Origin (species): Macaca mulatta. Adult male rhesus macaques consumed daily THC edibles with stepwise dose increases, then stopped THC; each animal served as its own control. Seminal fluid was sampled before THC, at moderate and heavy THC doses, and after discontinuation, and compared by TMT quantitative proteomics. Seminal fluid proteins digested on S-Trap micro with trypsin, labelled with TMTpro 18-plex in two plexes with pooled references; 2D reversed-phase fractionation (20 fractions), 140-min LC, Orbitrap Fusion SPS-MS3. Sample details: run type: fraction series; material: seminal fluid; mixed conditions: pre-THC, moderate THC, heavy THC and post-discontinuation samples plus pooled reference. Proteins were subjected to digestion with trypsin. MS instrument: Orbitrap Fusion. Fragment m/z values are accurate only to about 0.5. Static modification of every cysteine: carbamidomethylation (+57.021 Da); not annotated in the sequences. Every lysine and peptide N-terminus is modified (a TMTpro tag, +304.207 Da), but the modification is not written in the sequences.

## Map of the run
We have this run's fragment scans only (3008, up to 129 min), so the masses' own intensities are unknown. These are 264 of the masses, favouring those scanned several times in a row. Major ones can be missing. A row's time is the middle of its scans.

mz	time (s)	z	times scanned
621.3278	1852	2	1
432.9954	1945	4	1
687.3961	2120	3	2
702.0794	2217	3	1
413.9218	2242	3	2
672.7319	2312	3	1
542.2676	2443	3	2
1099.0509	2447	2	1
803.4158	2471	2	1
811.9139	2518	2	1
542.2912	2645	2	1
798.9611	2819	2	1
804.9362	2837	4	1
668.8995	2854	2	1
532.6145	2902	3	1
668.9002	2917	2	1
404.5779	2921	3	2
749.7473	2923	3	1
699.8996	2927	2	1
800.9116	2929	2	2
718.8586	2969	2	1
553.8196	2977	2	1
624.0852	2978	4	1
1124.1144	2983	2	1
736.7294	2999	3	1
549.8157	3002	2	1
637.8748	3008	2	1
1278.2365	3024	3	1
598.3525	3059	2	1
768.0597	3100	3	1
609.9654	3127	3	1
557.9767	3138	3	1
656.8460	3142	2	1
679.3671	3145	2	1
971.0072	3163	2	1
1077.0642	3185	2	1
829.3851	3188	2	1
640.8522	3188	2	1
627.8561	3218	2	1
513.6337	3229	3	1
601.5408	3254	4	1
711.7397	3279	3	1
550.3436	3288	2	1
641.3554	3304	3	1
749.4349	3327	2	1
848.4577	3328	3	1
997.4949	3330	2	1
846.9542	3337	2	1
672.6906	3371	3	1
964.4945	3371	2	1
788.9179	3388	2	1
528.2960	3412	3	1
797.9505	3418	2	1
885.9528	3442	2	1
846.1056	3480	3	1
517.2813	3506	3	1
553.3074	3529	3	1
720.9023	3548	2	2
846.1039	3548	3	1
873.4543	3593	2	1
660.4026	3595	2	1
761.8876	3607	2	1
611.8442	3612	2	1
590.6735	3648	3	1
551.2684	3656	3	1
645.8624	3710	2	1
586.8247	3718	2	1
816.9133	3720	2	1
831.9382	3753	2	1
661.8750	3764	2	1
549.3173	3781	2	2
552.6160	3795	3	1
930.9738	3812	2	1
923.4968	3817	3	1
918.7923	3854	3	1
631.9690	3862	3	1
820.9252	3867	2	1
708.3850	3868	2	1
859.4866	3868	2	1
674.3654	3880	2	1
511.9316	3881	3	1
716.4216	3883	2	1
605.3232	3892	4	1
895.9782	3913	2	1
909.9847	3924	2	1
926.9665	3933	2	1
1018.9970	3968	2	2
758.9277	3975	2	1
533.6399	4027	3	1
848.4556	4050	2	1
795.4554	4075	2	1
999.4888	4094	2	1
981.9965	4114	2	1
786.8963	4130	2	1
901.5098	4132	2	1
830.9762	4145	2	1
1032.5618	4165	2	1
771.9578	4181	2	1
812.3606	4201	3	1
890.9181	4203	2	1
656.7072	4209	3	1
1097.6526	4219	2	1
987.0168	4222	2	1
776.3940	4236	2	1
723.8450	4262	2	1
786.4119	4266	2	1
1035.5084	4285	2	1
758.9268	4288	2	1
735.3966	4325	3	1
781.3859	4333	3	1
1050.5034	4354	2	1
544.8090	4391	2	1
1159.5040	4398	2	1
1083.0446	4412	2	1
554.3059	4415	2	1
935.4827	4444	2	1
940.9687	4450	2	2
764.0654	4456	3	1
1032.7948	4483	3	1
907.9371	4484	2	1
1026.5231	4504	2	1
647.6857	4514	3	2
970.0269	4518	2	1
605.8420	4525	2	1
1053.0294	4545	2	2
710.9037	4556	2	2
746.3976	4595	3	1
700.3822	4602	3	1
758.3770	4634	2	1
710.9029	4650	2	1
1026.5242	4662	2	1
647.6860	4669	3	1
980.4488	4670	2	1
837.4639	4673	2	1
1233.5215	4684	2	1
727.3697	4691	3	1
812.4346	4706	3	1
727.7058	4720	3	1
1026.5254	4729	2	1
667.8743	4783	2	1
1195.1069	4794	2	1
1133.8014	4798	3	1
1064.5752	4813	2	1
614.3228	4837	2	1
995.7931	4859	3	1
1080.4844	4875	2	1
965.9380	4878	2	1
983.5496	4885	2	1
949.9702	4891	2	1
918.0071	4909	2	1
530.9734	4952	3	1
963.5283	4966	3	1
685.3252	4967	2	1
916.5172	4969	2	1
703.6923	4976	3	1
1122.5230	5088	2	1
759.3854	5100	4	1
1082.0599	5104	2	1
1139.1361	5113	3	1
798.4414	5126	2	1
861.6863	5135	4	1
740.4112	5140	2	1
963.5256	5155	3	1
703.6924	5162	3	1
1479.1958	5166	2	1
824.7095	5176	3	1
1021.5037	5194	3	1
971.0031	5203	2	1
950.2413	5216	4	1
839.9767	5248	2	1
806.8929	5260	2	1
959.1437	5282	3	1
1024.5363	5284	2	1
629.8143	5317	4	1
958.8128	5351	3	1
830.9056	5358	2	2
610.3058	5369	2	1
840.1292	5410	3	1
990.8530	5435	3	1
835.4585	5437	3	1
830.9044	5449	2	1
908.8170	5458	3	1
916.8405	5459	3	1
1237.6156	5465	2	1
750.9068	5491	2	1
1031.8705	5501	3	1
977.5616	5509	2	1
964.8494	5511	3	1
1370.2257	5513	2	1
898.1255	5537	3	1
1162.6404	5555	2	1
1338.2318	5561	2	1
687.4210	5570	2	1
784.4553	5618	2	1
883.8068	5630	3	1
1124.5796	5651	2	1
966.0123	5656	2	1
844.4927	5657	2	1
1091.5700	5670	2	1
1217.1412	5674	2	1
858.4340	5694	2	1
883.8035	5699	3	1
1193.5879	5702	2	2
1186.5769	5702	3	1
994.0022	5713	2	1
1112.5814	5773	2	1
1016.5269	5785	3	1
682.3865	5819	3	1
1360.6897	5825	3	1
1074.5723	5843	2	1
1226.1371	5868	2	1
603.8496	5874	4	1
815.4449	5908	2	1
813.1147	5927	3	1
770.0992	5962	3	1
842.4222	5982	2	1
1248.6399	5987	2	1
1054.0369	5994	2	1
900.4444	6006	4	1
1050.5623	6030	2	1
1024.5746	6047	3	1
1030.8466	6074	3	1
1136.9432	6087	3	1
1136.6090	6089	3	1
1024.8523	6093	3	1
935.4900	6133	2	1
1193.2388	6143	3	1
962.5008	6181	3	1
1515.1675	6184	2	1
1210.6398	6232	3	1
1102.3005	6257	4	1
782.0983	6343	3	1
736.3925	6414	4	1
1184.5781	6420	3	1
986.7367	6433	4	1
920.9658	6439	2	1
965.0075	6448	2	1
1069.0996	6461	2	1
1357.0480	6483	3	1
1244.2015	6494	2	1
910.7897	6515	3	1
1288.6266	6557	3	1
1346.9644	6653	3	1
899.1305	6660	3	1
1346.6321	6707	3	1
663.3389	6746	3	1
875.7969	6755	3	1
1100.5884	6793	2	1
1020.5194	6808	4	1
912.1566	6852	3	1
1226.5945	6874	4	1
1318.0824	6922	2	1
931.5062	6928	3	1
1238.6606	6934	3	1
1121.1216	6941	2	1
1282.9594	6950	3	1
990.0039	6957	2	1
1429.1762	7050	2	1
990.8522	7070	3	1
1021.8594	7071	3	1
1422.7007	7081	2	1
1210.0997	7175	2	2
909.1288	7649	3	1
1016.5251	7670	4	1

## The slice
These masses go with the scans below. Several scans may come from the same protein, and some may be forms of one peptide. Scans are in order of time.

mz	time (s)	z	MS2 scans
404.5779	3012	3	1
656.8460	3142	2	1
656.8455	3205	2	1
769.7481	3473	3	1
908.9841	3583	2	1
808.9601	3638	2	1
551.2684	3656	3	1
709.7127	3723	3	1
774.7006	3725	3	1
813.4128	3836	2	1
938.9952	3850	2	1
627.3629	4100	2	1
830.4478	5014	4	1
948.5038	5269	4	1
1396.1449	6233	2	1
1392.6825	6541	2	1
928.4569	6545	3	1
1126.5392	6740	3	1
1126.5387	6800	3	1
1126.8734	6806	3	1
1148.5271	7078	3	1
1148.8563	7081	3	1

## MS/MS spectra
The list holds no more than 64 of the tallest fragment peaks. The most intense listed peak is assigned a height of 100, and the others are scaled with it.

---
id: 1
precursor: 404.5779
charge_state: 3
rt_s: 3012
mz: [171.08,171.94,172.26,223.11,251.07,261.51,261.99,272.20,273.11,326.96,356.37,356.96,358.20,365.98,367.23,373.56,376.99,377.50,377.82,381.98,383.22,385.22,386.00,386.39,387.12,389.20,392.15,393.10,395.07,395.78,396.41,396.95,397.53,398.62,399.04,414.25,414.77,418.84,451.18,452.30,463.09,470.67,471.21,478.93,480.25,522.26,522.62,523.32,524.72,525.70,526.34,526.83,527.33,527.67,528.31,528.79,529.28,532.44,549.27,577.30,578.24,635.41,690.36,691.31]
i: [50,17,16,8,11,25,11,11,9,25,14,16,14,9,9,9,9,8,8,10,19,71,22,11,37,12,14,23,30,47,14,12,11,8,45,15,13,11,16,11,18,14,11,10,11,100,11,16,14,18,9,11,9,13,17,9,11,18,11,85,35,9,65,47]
Plausible peptides:
  SANLHLPR	near certain
Protein: Alpha-1-antitrypsin (SERPINA1, F6U0C8)
Annotation:
y4: 522.26
b3: 577.30
y3: 385.22
b4: 690.36
b3 M+1: 578.24
b5++: 414.25
b1: 392.15
y2: 272.20
a3: 549.27
y5: 635.41
y3-H2O: 367.23

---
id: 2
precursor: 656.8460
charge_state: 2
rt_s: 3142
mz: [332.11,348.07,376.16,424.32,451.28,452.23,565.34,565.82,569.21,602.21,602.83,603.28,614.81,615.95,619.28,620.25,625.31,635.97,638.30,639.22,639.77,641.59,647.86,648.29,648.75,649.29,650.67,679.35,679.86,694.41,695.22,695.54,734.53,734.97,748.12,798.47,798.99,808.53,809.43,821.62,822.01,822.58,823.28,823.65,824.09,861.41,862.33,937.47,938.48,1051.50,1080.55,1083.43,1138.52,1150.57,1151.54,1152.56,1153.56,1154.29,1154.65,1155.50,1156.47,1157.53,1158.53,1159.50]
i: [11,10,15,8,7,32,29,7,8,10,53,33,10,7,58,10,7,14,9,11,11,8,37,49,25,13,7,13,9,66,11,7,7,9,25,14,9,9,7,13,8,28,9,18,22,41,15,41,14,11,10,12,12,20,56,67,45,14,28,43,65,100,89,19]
Plausible peptides:
  FLENENSR	near certain
Protein: Alpha-1-antitrypsin (SERPINA1, F6U0C8)
Annotation:
b3: 694.41
y5: 619.28
prec-H2O++: 648.29
y7: 861.41
b5: 937.47
b1: 452.23
b2: 565.34
y3: 376.16
y7 M+1: 862.33
b5 M+1: 938.48
b7: 1138.52
b6: 1051.50
b3 M+1: 695.22
y5 M+1: 620.25
y5-NH3: 602.21
b4: 808.53
a1: 424.32

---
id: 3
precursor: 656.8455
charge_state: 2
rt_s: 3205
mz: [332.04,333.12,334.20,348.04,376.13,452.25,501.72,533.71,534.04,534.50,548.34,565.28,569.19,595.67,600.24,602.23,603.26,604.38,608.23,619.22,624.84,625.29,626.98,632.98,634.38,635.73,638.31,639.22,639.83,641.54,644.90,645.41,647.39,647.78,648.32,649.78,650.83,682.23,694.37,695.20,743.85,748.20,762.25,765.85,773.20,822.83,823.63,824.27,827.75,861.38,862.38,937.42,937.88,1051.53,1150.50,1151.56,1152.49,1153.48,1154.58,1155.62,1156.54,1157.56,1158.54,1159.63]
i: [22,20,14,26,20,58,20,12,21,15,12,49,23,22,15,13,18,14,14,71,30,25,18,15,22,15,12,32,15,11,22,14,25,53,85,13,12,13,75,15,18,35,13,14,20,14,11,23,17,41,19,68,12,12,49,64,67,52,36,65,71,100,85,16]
Same precursor as scan 2. Recurring here: that scan's b1, b2, b3, b5, b6, y3, y5 and y7.
Plausible peptides:
  FLENENSR	near certain
Protein: Alpha-1-antitrypsin (SERPINA1, F6U0C8)
Annotation:
b3: 694.37
y5: 619.22
b5: 937.42
b1: 452.25
prec-H2O++: 647.78
b2: 565.28
y7: 861.38
y6: 748.20
y3: 376.13
y7 M+1: 862.38
b3 M+1: 695.20
y5-NH3: 602.23
b6: 1051.53

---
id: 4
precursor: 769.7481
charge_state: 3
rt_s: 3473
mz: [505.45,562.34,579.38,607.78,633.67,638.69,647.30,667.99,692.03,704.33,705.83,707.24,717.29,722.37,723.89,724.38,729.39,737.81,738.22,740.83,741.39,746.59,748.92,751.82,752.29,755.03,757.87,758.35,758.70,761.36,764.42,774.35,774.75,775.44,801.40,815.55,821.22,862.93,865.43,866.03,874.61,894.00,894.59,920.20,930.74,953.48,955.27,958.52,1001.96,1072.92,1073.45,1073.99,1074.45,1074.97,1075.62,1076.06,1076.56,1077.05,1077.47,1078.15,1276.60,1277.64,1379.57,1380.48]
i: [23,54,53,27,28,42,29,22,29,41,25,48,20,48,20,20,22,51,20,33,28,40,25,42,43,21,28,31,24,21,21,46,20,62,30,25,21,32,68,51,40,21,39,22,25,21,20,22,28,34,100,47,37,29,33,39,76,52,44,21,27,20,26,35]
Plausible peptides:
  SLGPDTRPPECVDQK	near certain
Protein: Polypeptide N-acetylgalactosaminyltransferase (GALNT6, F7FDF4)
Annotation:
b13++: 865.43
b3: 562.34
y2: 579.38
b5: 774.35
y8++: 638.69
b11++: 757.87
y8: 1276.60
b11-H2O++: 748.92
b2: 505.45
y14++: 958.52
y5: 953.48
y9++: 717.29
y8 M+1: 1277.64

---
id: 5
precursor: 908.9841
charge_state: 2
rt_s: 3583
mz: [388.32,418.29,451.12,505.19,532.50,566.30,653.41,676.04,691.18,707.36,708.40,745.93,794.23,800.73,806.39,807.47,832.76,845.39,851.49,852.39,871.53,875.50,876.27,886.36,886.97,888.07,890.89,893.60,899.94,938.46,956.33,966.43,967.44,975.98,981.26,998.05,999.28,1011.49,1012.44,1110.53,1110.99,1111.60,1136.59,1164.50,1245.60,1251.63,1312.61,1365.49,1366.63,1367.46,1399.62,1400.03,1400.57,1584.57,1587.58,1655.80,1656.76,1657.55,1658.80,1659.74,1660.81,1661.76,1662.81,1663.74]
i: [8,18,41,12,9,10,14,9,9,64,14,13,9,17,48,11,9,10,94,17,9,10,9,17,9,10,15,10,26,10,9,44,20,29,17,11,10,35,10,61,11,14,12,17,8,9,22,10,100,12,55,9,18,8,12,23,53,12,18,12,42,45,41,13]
Plausible peptides:
  LSSDVCPTSDK	near certain
Protein: Cation-independent mannose-6-phosphate receptor (IGF2R, F6RDI1)
Annotation:
b10: 1366.63
y5: 851.49
b4: 707.36
y7: 1110.53
y10: 1399.62
b5: 806.39
b6: 966.43
y1: 451.12
y6: 1011.49
prec-H2O++: 899.94
y9: 1312.61
b6 M+1: 967.44
b1: 418.29
y5 M+1: 852.39
b8: 1164.50
y3: 653.41
b4 M+1: 708.40
a8: 1136.59
b2: 505.19
b10 M+1: 1367.46
b5 M+1: 807.47
a6: 938.46
y2: 566.30
y6 M+1: 1012.44
b9: 1251.63

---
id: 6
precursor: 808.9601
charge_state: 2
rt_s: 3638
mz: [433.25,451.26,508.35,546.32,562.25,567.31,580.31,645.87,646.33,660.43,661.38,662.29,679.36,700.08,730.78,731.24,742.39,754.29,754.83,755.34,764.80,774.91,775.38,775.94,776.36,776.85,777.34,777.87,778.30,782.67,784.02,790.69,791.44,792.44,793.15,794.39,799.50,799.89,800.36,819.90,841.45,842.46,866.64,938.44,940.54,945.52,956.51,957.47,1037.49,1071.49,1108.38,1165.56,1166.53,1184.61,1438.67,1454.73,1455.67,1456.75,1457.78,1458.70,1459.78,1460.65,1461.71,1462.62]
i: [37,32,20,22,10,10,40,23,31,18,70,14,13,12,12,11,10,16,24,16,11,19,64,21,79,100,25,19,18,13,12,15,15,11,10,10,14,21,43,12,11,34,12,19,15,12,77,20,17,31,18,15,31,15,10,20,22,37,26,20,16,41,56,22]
Plausible peptides:
  QIN[Deamidated]NYVEK	toss-up
  QINN[Deamidated]YVEK	toss-up
Protein: Alpha-1-antitrypsin (SERPINA1, F6U0C8)
Annotation for the first candidate:
y5: 956.51
b3: 661.38
b4: 775.38
y2: 580.31
b1: 433.25
y4: 842.46
y1: 451.26
b7: 1166.53
y6: 1071.49
b2: 546.32
prec-H2O++: 799.89
y5 M+1: 957.47
b5: 938.44
b6: 1037.49
y7: 1184.61
b3 M+1: 662.29
y3: 679.36

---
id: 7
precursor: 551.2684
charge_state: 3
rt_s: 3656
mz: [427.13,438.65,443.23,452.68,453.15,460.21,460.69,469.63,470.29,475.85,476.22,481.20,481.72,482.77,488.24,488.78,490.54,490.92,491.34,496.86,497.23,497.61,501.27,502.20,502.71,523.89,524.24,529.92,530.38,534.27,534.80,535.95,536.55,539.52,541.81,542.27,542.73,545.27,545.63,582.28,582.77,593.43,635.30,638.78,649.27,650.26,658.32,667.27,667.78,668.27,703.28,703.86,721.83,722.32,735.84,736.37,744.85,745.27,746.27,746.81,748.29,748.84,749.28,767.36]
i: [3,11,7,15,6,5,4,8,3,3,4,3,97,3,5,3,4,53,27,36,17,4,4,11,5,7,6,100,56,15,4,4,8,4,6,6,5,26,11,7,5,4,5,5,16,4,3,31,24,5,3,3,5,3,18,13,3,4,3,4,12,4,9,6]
Plausible peptides:
  LSM[Oxidation]DHVCLGHY	near certain
Protein: Legumain (LGMN, G7MZ11)
Annotation:
b10+++: 490.92
b9++: 667.27
prec-H2O+++: 545.27
b10++: 735.84
y5: 649.27
b5++: 452.68
y6: 748.29
b6++: 502.20
b4: 767.36
y5 M+1: 650.26

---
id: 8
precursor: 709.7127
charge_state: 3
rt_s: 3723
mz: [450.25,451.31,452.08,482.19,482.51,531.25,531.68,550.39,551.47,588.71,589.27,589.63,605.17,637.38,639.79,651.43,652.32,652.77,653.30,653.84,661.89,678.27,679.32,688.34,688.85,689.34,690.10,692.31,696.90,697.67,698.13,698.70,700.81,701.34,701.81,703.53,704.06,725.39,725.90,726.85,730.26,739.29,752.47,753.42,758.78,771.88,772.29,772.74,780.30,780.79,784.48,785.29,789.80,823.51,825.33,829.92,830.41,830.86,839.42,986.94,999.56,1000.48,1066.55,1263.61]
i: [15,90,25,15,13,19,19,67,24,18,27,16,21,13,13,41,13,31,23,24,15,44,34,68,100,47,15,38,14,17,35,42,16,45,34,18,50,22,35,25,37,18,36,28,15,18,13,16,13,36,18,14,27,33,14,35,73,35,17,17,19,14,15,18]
Plausible peptides:
  EEDFHVDQATTVK	near certain
Protein: Alpha-1-antitrypsin (SERPINA1, F6U0C8)
Annotation:
y1: 451.31
b9++: 688.34
y2: 550.39
prec-H2O+++: 704.06
b3: 678.27
y3: 651.43
y4: 752.47
y10++: 725.90
y5: 823.51
b8++: 652.77
b7++: 589.27
y2 M+1: 551.47
b6++: 531.25
y7: 1066.55
b4: 825.33
y3 M+1: 652.32

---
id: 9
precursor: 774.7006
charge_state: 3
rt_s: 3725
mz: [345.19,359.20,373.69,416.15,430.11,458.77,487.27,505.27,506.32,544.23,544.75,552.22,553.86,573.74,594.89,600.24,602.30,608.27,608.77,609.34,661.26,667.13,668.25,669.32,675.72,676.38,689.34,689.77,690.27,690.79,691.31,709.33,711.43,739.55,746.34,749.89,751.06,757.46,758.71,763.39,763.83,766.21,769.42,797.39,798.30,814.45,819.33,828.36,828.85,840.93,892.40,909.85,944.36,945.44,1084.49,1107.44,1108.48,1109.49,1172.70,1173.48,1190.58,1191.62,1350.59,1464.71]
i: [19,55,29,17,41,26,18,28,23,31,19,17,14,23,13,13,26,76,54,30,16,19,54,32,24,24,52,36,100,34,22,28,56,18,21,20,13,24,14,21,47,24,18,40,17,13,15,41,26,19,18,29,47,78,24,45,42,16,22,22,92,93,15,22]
Plausible peptides:
  SCHGLGGNQYFEYTTQR	near certain
Protein: Polypeptide N-acetylgalactosaminyltransferase (GALNT6, F7FDF4)
Annotation:
b10++: 690.27
b9++: 608.27
y5: 668.25
b3: 689.34
y7: 944.36
b11++: 763.83
y8: 1107.44
b12++: 828.36
b5++: 430.11
y6: 797.39
b8++: 544.23
b13++: 909.85
b4++: 373.69
y4: 505.27
b6++: 458.77
y10++: 675.72
b4: 746.34
b3++: 345.19
b7++ or y4-H2O: 487.27
b2: 552.22
y6 M+1: 798.30
a3: 661.26

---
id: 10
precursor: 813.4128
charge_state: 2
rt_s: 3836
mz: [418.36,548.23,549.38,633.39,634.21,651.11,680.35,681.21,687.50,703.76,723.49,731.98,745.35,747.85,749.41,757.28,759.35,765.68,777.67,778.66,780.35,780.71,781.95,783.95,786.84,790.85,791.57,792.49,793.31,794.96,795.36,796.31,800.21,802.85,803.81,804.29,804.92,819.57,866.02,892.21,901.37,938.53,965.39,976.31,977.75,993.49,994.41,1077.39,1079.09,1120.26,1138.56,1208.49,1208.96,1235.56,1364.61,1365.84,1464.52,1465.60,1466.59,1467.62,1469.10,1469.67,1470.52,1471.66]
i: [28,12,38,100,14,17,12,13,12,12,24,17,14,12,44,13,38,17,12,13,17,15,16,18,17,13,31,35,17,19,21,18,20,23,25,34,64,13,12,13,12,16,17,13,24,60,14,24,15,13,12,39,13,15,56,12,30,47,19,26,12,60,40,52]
Plausible peptides:
  LMNTNDLEESR	very likely
Protein: Legumain (LGMN, G7MZ11)
Annotation:
y5: 633.39
b6: 993.49
b9: 1364.61
y10: 1208.49
b2: 549.38
prec-H2O++: 804.29
b1: 418.36
y9: 1077.39
b8: 1235.56
b6 M+1: 994.41
y5 M+1: 634.21

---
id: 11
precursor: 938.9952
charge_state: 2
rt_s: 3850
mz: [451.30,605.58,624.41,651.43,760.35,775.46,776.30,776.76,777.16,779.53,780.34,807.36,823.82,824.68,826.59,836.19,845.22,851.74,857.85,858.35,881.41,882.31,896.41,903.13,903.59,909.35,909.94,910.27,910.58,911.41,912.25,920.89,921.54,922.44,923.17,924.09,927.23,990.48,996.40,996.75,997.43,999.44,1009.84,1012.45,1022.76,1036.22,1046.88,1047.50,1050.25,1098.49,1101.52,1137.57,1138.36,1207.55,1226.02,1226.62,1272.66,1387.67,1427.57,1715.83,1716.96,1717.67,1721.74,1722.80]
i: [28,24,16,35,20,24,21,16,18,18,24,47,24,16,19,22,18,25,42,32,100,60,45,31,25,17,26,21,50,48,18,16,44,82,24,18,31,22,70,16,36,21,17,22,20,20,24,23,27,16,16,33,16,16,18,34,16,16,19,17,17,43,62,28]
Plausible peptides:
  SVNFEDTEEAK	toss-up
Protein: Alpha-1-antitrypsin (SERPINA1, F6U0C8), if the peptide is right
Annotation:
y5: 881.41
y6 or b6: 996.40
y5 M+1: 882.31
y3: 651.43
b8: 1226.62
y1: 451.30
y4: 780.34
y8: 1272.66

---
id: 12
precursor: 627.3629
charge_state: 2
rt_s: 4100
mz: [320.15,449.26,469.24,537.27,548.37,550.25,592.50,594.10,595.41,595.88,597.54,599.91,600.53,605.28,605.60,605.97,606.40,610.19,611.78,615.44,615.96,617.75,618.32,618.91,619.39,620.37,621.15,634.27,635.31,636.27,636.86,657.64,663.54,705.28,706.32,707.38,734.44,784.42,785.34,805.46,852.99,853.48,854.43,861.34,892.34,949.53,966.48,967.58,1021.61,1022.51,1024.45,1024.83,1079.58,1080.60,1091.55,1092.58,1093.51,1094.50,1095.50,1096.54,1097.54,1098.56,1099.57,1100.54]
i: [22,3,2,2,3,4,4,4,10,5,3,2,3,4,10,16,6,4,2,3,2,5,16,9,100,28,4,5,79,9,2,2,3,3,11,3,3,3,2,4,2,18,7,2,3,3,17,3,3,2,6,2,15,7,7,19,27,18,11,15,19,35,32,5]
Plausible peptides:
  GSADAFIIR	near certain
Protein: Cation-independent mannose-6-phosphate receptor (IGF2R, F6RDI1)
Annotation:
y5: 619.39
b4: 635.31
y5 M+1: 620.37
b6: 853.48
b7: 966.48
prec-H2O++: 618.32
b8: 1079.58
b5: 706.32
b4 M+1: 636.27
b8 M+1: 1080.60
b6 M+1: 854.43
y7: 805.46
b7 M+1: 967.58
y6: 734.44
b5 M+1: 707.38
b2: 449.26
y4: 548.37

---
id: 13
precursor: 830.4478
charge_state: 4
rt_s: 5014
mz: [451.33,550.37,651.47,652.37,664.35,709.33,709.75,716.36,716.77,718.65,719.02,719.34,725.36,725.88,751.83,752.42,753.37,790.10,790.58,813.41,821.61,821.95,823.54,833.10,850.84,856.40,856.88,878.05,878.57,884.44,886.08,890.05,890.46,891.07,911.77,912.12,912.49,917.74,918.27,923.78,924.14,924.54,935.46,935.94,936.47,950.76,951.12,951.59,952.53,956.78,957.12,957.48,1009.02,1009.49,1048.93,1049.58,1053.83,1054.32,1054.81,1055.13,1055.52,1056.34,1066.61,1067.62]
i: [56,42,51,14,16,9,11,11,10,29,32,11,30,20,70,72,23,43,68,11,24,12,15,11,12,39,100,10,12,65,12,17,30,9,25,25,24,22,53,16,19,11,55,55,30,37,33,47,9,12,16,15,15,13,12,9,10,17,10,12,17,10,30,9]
Compared with scan 8, this peptide measures about 1191.65 Da heavier. Recurring here: that scan's y1, y2, y3, y4, y5 and y7.
Plausible peptides:
  PFDVEATKEEDFHVDQATTVK	near certain
Protein: Alpha-1-antitrypsin (SERPINA1, F6U0C8)
Annotation:
y4: 752.42
b14+++: 751.83
y1: 451.33
b11++: 935.94
y3: 651.47
y6: 951.59
b15+++: 790.10
y2: 550.37
b13+++: 719.02
y7: 1066.61
y10++: 725.36
y13++: 912.12
y4 M+1: 753.37
b3: 664.35
y5: 823.54
b12++: 1009.02
y3 M+1: 652.37
b10++: 878.05
y6 M+1: 952.53
y7-NH3: 1049.58
y7 M+1: 1067.62

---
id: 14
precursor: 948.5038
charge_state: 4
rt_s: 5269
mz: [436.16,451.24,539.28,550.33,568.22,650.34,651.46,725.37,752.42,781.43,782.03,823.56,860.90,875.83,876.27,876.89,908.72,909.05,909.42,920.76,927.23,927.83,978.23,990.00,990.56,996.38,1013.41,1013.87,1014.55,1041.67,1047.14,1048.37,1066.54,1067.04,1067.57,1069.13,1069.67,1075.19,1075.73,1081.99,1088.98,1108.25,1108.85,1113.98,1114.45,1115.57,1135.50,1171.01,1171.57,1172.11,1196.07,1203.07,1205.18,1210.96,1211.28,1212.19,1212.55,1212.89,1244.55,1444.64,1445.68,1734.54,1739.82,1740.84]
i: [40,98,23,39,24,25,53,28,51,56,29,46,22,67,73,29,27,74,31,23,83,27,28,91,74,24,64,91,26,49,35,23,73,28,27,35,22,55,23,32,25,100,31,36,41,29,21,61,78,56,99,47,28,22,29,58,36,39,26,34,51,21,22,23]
Plausible peptides:
  WERPFDVEATKEEDFHVDQATTVK selected as M+1	very likely
Protein: Alpha-1-antitrypsin (SERPINA1, F6U0C8)
Annotation:
y1: 451.24
b19+++: 990.00
b14++: 1171.57
b17+++: 909.05
y7: 1066.54
b16+++: 875.83
y3: 651.46
y4: 752.42
y5: 823.56
y2: 550.33
b13++ or b23+++: 1113.98
y10++: 725.37
y16-H2O++: 1205.18
b15++: 1244.55
b6++: 568.22
b6: 1135.50

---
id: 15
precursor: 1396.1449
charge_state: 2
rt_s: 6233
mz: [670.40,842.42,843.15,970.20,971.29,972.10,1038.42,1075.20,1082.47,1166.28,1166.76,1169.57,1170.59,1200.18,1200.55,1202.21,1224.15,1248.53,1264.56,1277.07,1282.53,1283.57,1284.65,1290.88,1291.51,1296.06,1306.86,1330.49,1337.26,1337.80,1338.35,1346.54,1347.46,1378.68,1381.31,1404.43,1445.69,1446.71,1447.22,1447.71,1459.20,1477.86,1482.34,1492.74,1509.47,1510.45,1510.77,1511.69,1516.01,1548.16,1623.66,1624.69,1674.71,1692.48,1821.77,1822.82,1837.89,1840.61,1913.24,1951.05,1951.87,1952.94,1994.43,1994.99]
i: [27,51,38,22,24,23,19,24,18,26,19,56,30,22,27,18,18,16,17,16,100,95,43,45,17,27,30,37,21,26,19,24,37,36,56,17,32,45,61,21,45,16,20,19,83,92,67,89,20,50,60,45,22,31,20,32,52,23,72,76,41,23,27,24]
Plausible peptides:
  YSDGDLTLIYFGGDECSSGFQR	very likely
Protein: Cation-independent mannose-6-phosphate receptor (IGF2R, F6RDI1)
Annotation:
b9: 1282.53
b9 M+1: 1283.57
y13 M+1: 1510.45
y13: 1509.47
b15: 1951.05
b8: 1169.57
b5: 842.42
b15 M+1: 1951.87
b10: 1445.69
b8 M+1: 1170.59
b3: 670.40
y12: 1346.54
y8: 970.20
b14: 1821.77
b7-H2O: 1038.42
b9-H2O: 1264.56

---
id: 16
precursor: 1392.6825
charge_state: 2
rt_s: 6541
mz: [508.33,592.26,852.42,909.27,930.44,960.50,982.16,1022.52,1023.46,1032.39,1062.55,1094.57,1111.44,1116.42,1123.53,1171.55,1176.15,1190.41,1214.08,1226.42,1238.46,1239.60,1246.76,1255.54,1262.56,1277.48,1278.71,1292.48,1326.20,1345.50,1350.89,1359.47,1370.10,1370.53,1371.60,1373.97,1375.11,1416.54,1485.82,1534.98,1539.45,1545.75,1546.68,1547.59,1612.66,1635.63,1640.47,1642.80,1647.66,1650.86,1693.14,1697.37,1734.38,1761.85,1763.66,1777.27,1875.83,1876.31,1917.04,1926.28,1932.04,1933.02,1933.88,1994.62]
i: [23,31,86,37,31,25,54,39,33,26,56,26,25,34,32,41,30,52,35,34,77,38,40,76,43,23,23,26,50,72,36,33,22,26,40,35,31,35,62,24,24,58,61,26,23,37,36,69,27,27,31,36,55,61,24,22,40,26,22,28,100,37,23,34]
Plausible peptides:
  DTAFLGITDEATEGQFMYVTGGR selected as M+1	very likely
Protein: Mannose-binding protein C (MBL1, A0A5F7ZTL1)
Annotation:
y18: 1932.04
b5: 852.42
b9: 1238.46
y12: 1345.50
y16: 1761.85
y14 M+1: 1546.68
y14: 1545.75
b7: 1022.52
b9 M+1: 1239.60
y18 M+1: 1933.02
b6: 909.27
y13: 1416.54
b8: 1123.53
y8: 930.44
b3: 592.26
b13-H2O: 1650.86
b12: 1539.45

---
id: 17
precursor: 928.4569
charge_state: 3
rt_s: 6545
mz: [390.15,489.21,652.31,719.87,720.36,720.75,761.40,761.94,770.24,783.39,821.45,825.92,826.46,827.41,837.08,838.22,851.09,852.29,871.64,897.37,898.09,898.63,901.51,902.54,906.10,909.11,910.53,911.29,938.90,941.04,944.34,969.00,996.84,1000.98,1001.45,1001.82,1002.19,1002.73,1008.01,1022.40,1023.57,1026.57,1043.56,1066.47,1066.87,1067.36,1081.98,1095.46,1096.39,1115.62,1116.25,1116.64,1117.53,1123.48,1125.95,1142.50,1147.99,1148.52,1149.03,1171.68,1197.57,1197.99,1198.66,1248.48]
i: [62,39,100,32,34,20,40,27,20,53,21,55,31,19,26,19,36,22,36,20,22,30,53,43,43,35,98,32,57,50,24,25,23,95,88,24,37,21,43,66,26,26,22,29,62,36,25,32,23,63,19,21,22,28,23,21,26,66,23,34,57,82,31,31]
Plausible peptides:
  DTAFLGITDEATEGQFMYVTGGR	very likely
Protein: Mannose-binding protein C (MBL1, A0A5F7ZTL1)
Annotation:
y6: 652.31
b16++: 1000.98
b19++: 1197.99
b18++: 1148.52
y10: 1115.62
y4: 390.15
b17++: 1066.87
b13-H2O++: 825.92
y7: 783.39
b12-H2O++: 761.40
y5: 489.21
b11++: 720.36
b20++: 1248.48
b12++: 770.24

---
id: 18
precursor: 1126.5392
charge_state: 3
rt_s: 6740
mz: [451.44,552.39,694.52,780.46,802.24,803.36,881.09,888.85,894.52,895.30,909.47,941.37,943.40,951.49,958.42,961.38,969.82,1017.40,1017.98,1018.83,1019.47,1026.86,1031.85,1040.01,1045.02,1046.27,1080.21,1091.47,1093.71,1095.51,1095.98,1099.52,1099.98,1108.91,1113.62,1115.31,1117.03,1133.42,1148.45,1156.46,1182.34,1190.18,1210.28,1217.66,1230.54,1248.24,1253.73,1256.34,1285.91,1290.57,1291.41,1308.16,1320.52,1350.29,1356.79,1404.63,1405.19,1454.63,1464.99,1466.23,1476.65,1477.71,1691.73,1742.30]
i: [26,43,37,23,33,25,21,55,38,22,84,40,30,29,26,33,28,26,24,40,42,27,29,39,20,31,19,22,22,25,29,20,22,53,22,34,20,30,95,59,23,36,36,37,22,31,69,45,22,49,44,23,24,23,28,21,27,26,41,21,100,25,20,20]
Plausible peptides:
  STYLGDWYSVNWM[Oxidation]EDSDVEDLTK	very likely
Protein: Legumain (LGMN, G7MZ11)
Annotation:
b10: 1476.65
y5: 909.47
b12++: 888.85
b8: 1290.57
b8 M+1: 1291.41
y2: 552.39
b6: 941.37
y12++: 894.52
y13++: 951.49
b14++: 1026.86
y10: 1454.63
b10 M+1: 1477.71
b14-H2O++: 1017.98
y4: 780.46
b21-H2O++: 1404.63
y16-H2O++: 1117.03
a7: 1099.52

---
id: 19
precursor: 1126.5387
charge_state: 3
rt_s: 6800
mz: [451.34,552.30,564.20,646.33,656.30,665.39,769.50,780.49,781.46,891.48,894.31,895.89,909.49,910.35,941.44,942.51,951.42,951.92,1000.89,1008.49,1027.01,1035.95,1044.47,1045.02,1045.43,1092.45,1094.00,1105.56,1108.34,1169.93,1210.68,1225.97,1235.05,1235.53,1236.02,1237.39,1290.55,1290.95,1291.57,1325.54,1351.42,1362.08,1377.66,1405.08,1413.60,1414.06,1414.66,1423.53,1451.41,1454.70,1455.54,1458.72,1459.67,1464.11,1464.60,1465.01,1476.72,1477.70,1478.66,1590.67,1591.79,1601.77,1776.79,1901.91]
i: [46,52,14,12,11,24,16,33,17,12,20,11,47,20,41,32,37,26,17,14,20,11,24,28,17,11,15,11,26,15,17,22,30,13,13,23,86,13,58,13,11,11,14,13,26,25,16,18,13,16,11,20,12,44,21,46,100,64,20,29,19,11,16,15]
Same precursor as scan 18. The peaks in common include scan 18's b10, b14++, y2, y4, y5, y10, y12++ and y13++.
Plausible peptides:
  STYLGDWYSVNWM[Oxidation]EDSDVEDLTK	near certain
Protein: Legumain (LGMN, G7MZ11)
Annotation:
b10: 1476.72
b8: 1290.55
b10 M+1: 1477.70
y2: 552.30
y5: 909.49
y1: 451.34
b22++: 1464.11
b6: 941.44
y13++: 951.42
y4: 780.49
b18++: 1235.05
b11: 1590.67
b21++: 1413.60
y15++: 1044.47
y3: 665.39
b18-H2O++: 1225.97
b10-H2O: 1458.72
b14++: 1027.01
y5 M+1: 910.35
y12++: 894.31
b11 M+1: 1591.79
y14++: 1000.89
y8: 1210.68
y4 M+1: 781.46
y10: 1454.70
b12: 1776.79
b4: 769.50
y13: 1901.91
y6: 1008.49
b7++: 564.20
b9: 1377.66
y9: 1325.54
b10-H2O M+1: 1459.67
y5-H2O: 891.48
y11: 1601.77
y10 M+1: 1455.54
y7-H2O: 1105.56
y20++: 1362.08
b3: 656.30

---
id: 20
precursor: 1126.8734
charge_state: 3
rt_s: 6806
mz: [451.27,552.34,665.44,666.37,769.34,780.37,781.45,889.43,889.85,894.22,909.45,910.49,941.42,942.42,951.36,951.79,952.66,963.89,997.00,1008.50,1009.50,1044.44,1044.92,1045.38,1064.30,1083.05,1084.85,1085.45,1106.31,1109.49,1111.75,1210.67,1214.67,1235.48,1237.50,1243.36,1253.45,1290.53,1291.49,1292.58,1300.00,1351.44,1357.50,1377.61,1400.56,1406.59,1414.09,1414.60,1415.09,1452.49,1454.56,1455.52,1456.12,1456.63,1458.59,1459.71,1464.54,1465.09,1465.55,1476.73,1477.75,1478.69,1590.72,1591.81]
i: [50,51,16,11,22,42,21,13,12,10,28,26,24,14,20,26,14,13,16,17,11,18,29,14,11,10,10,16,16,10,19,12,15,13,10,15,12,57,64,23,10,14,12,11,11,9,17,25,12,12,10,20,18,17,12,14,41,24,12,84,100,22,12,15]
Relative to scan 18, the neutral mass is about 1.00 Da heavier. The peaks in common include scan 18's b8, b10, y2, y4, y5, y10, y12++ and y13++.
Plausible peptides:
  STYLGDWYSVN[Deamidated]WM[Oxidation]EDSDVEDLTK	likely
  STYLGDWYSVNWM[Oxidation]EDSDVEDLTK selected as M+1	long shot
Protein: Legumain (LGMN, G7MZ11)
Annotation for the first candidate:
b10: 1476.73
b19-H2O++: 1291.49
b8: 1290.53
y2: 552.34
y1: 451.27
y4: 780.37
b22++: 1464.54
y15++: 1044.92
y5: 909.45
y13++: 951.79
b21++: 1414.60
b6: 941.42
b4: 769.34
y4 M+1: 781.45
y6: 1008.50
y3: 665.44
b15++: 1085.45
b11: 1591.81
b6 M+1: 942.42
b12++: 889.43
b18++: 1235.48
b10-H2O: 1458.59
y8: 1210.67
b20++: 1357.50
y6 M+1: 1009.50
b9: 1377.61
b7-H2O: 1109.49
b19++: 1300.00
y12++: 894.22
y10: 1454.56

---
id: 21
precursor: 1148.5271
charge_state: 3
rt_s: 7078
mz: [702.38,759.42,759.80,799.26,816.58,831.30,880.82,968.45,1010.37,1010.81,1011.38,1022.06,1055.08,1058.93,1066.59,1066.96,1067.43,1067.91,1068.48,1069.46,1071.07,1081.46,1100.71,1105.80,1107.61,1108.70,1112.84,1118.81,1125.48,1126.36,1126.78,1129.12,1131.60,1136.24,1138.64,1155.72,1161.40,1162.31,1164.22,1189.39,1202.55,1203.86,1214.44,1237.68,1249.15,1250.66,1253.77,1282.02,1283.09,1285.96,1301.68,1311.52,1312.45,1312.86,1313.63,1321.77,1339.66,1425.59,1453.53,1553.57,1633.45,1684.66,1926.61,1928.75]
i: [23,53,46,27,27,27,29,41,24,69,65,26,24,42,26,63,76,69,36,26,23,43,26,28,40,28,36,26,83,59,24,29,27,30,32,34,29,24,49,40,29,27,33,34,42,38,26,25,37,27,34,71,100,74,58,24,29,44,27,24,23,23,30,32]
Plausible peptides:
  SYFEHIGTYDNQMEIWGGENVEMSFR	near certain
Protein: Polypeptide N-acetylgalactosaminyltransferase (GALNT6, F7FDF4)
Annotation:
y10: 1125.48
b15++: 1067.43
y11: 1311.52
b14++: 1010.81
y8: 1011.38
y10 M+1: 1126.36
b10++: 759.42
b6: 1081.46
b5: 968.45
y9: 1068.48
b7: 1138.64
b11++: 816.58
b4: 831.30
y9 M+1: 1069.46
b19++: 1282.02
y13: 1553.57
y14: 1684.66
b3: 702.38

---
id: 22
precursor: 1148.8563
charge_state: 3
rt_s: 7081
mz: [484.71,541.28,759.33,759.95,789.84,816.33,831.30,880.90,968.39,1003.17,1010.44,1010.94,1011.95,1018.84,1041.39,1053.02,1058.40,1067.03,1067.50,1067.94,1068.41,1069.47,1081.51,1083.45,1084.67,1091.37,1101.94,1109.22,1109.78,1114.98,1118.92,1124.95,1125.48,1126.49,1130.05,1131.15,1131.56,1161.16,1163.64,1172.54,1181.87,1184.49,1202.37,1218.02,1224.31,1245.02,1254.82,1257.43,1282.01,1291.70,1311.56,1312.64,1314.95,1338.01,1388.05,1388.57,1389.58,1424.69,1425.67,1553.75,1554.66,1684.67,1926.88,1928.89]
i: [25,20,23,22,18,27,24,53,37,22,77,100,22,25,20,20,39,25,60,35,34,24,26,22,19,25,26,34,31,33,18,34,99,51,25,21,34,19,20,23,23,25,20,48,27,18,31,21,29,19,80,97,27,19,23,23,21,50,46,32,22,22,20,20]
Against scan 21, the neutral mass is about 0.99 Da heavier. Recurring here: that scan's b14++, b15++, b19++, y9, y10, y11, y13 and y14.
Plausible peptides:
  SYFEHIGTYDNQ[Deamidated]MEIWGGENVEMSFR	likely
  SYFEHIGTYDN[Deamidated]QMEIWGGENVEMSFR	long shot
  SYFEHIGTYDNQMEIWGGENVEMSFR selected as M+1	long shot
Protein: Polypeptide N-acetylgalactosaminyltransferase (GALNT6, F7FDF4)
Annotation for the first candidate:
b14++: 1010.94
y10: 1125.48
y11: 1311.56
b15++: 1067.50
b12++: 880.90
y10 M+1: 1126.49
y12: 1424.69
b18++: 1218.02
y12 M+1: 1425.67
b5: 968.39
y9: 1068.41
y13: 1553.75
b19++: 1282.01
b11++: 816.33
b6: 1081.51
b5++: 484.71
b4: 831.30
y9 M+1: 1069.47
b10++: 759.33
b21++: 1388.57
y13 M+1: 1554.66
y14: 1684.67
b6++: 541.28

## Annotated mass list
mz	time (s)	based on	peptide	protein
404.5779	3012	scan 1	SANLHLPR	SERPINA1
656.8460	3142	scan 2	FLENENSR	SERPINA1
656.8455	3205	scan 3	FLENENSR	SERPINA1
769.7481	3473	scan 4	SLGPDTRPPECVDQK	GALNT6
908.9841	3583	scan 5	LSSDVCPTSDK	IGF2R
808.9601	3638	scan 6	QIN[Deamidated]NYVEK (site uncertain)	SERPINA1
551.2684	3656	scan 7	LSM[Oxidation]DHVCLGHY	LGMN
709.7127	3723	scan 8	EEDFHVDQATTVK	SERPINA1
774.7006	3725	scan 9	SCHGLGGNQYFEYTTQR	GALNT6
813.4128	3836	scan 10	LMNTNDLEESR	LGMN
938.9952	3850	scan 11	SVNFEDTEEAK (only a guess)	SERPINA1, if the peptide is right
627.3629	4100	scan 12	GSADAFIIR	IGF2R
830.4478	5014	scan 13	PFDVEATKEEDFHVDQATTVK	SERPINA1
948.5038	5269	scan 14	WERPFDVEATKEEDFHVDQATTVK selected as M+1	SERPINA1
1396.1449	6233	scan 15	YSDGDLTLIYFGGDECSSGFQR	IGF2R
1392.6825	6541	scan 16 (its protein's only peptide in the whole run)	DTAFLGITDEATEGQFMYVTGGR selected as M+1	MBL1 (rests on one peptide)
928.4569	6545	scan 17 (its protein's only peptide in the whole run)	DTAFLGITDEATEGQFMYVTGGR	MBL1 (rests on one peptide)
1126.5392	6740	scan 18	STYLGDWYSVNWM[Oxidation]EDSDVEDLTK	LGMN
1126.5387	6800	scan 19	STYLGDWYSVNWM[Oxidation]EDSDVEDLTK	LGMN
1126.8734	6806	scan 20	STYLGDWYSVN[Deamidated]WM[Oxidation]EDSDVEDLTK (uncertain)	LGMN
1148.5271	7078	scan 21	SYFEHIGTYDNQMEIWGGENVEMSFR	GALNT6
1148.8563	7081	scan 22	SYFEHIGTYDNQ[Deamidated]MEIWGGENVEMSFR (modification uncertain)	GALNT6

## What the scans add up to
- Scans 1, 2, 3, 6, 8, 13 and 14: 6 peptides of Alpha-1-antitrypsin (SERPINA1, F6U0C8). These scans cover residues 220-227, 258-281 and 339-354 of its 458 residues. Scan 11 may belong here too.
- Scans 4, 9, 21 and 22: 3 peptides of Polypeptide N-acetylgalactosaminyltransferase (GALNT6, F7FDF4). These scans cover residues 155-169, 364-389 and 526-542 of its 622 residues.
- Scans 5, 12 and 15: 3 peptides of Cation-independent mannose-6-phosphate receptor (IGF2R, F6RDI1). These scans cover residues 405-426, 1031-1039 and 1265-1275 of its 2491 residues.
- Scans 7, 10, 18, 19 and 20: 3 peptides of Legumain (LGMN, G7MZ11). These scans cover residues 226-248, 319-329 and 423-433 of its 433 residues.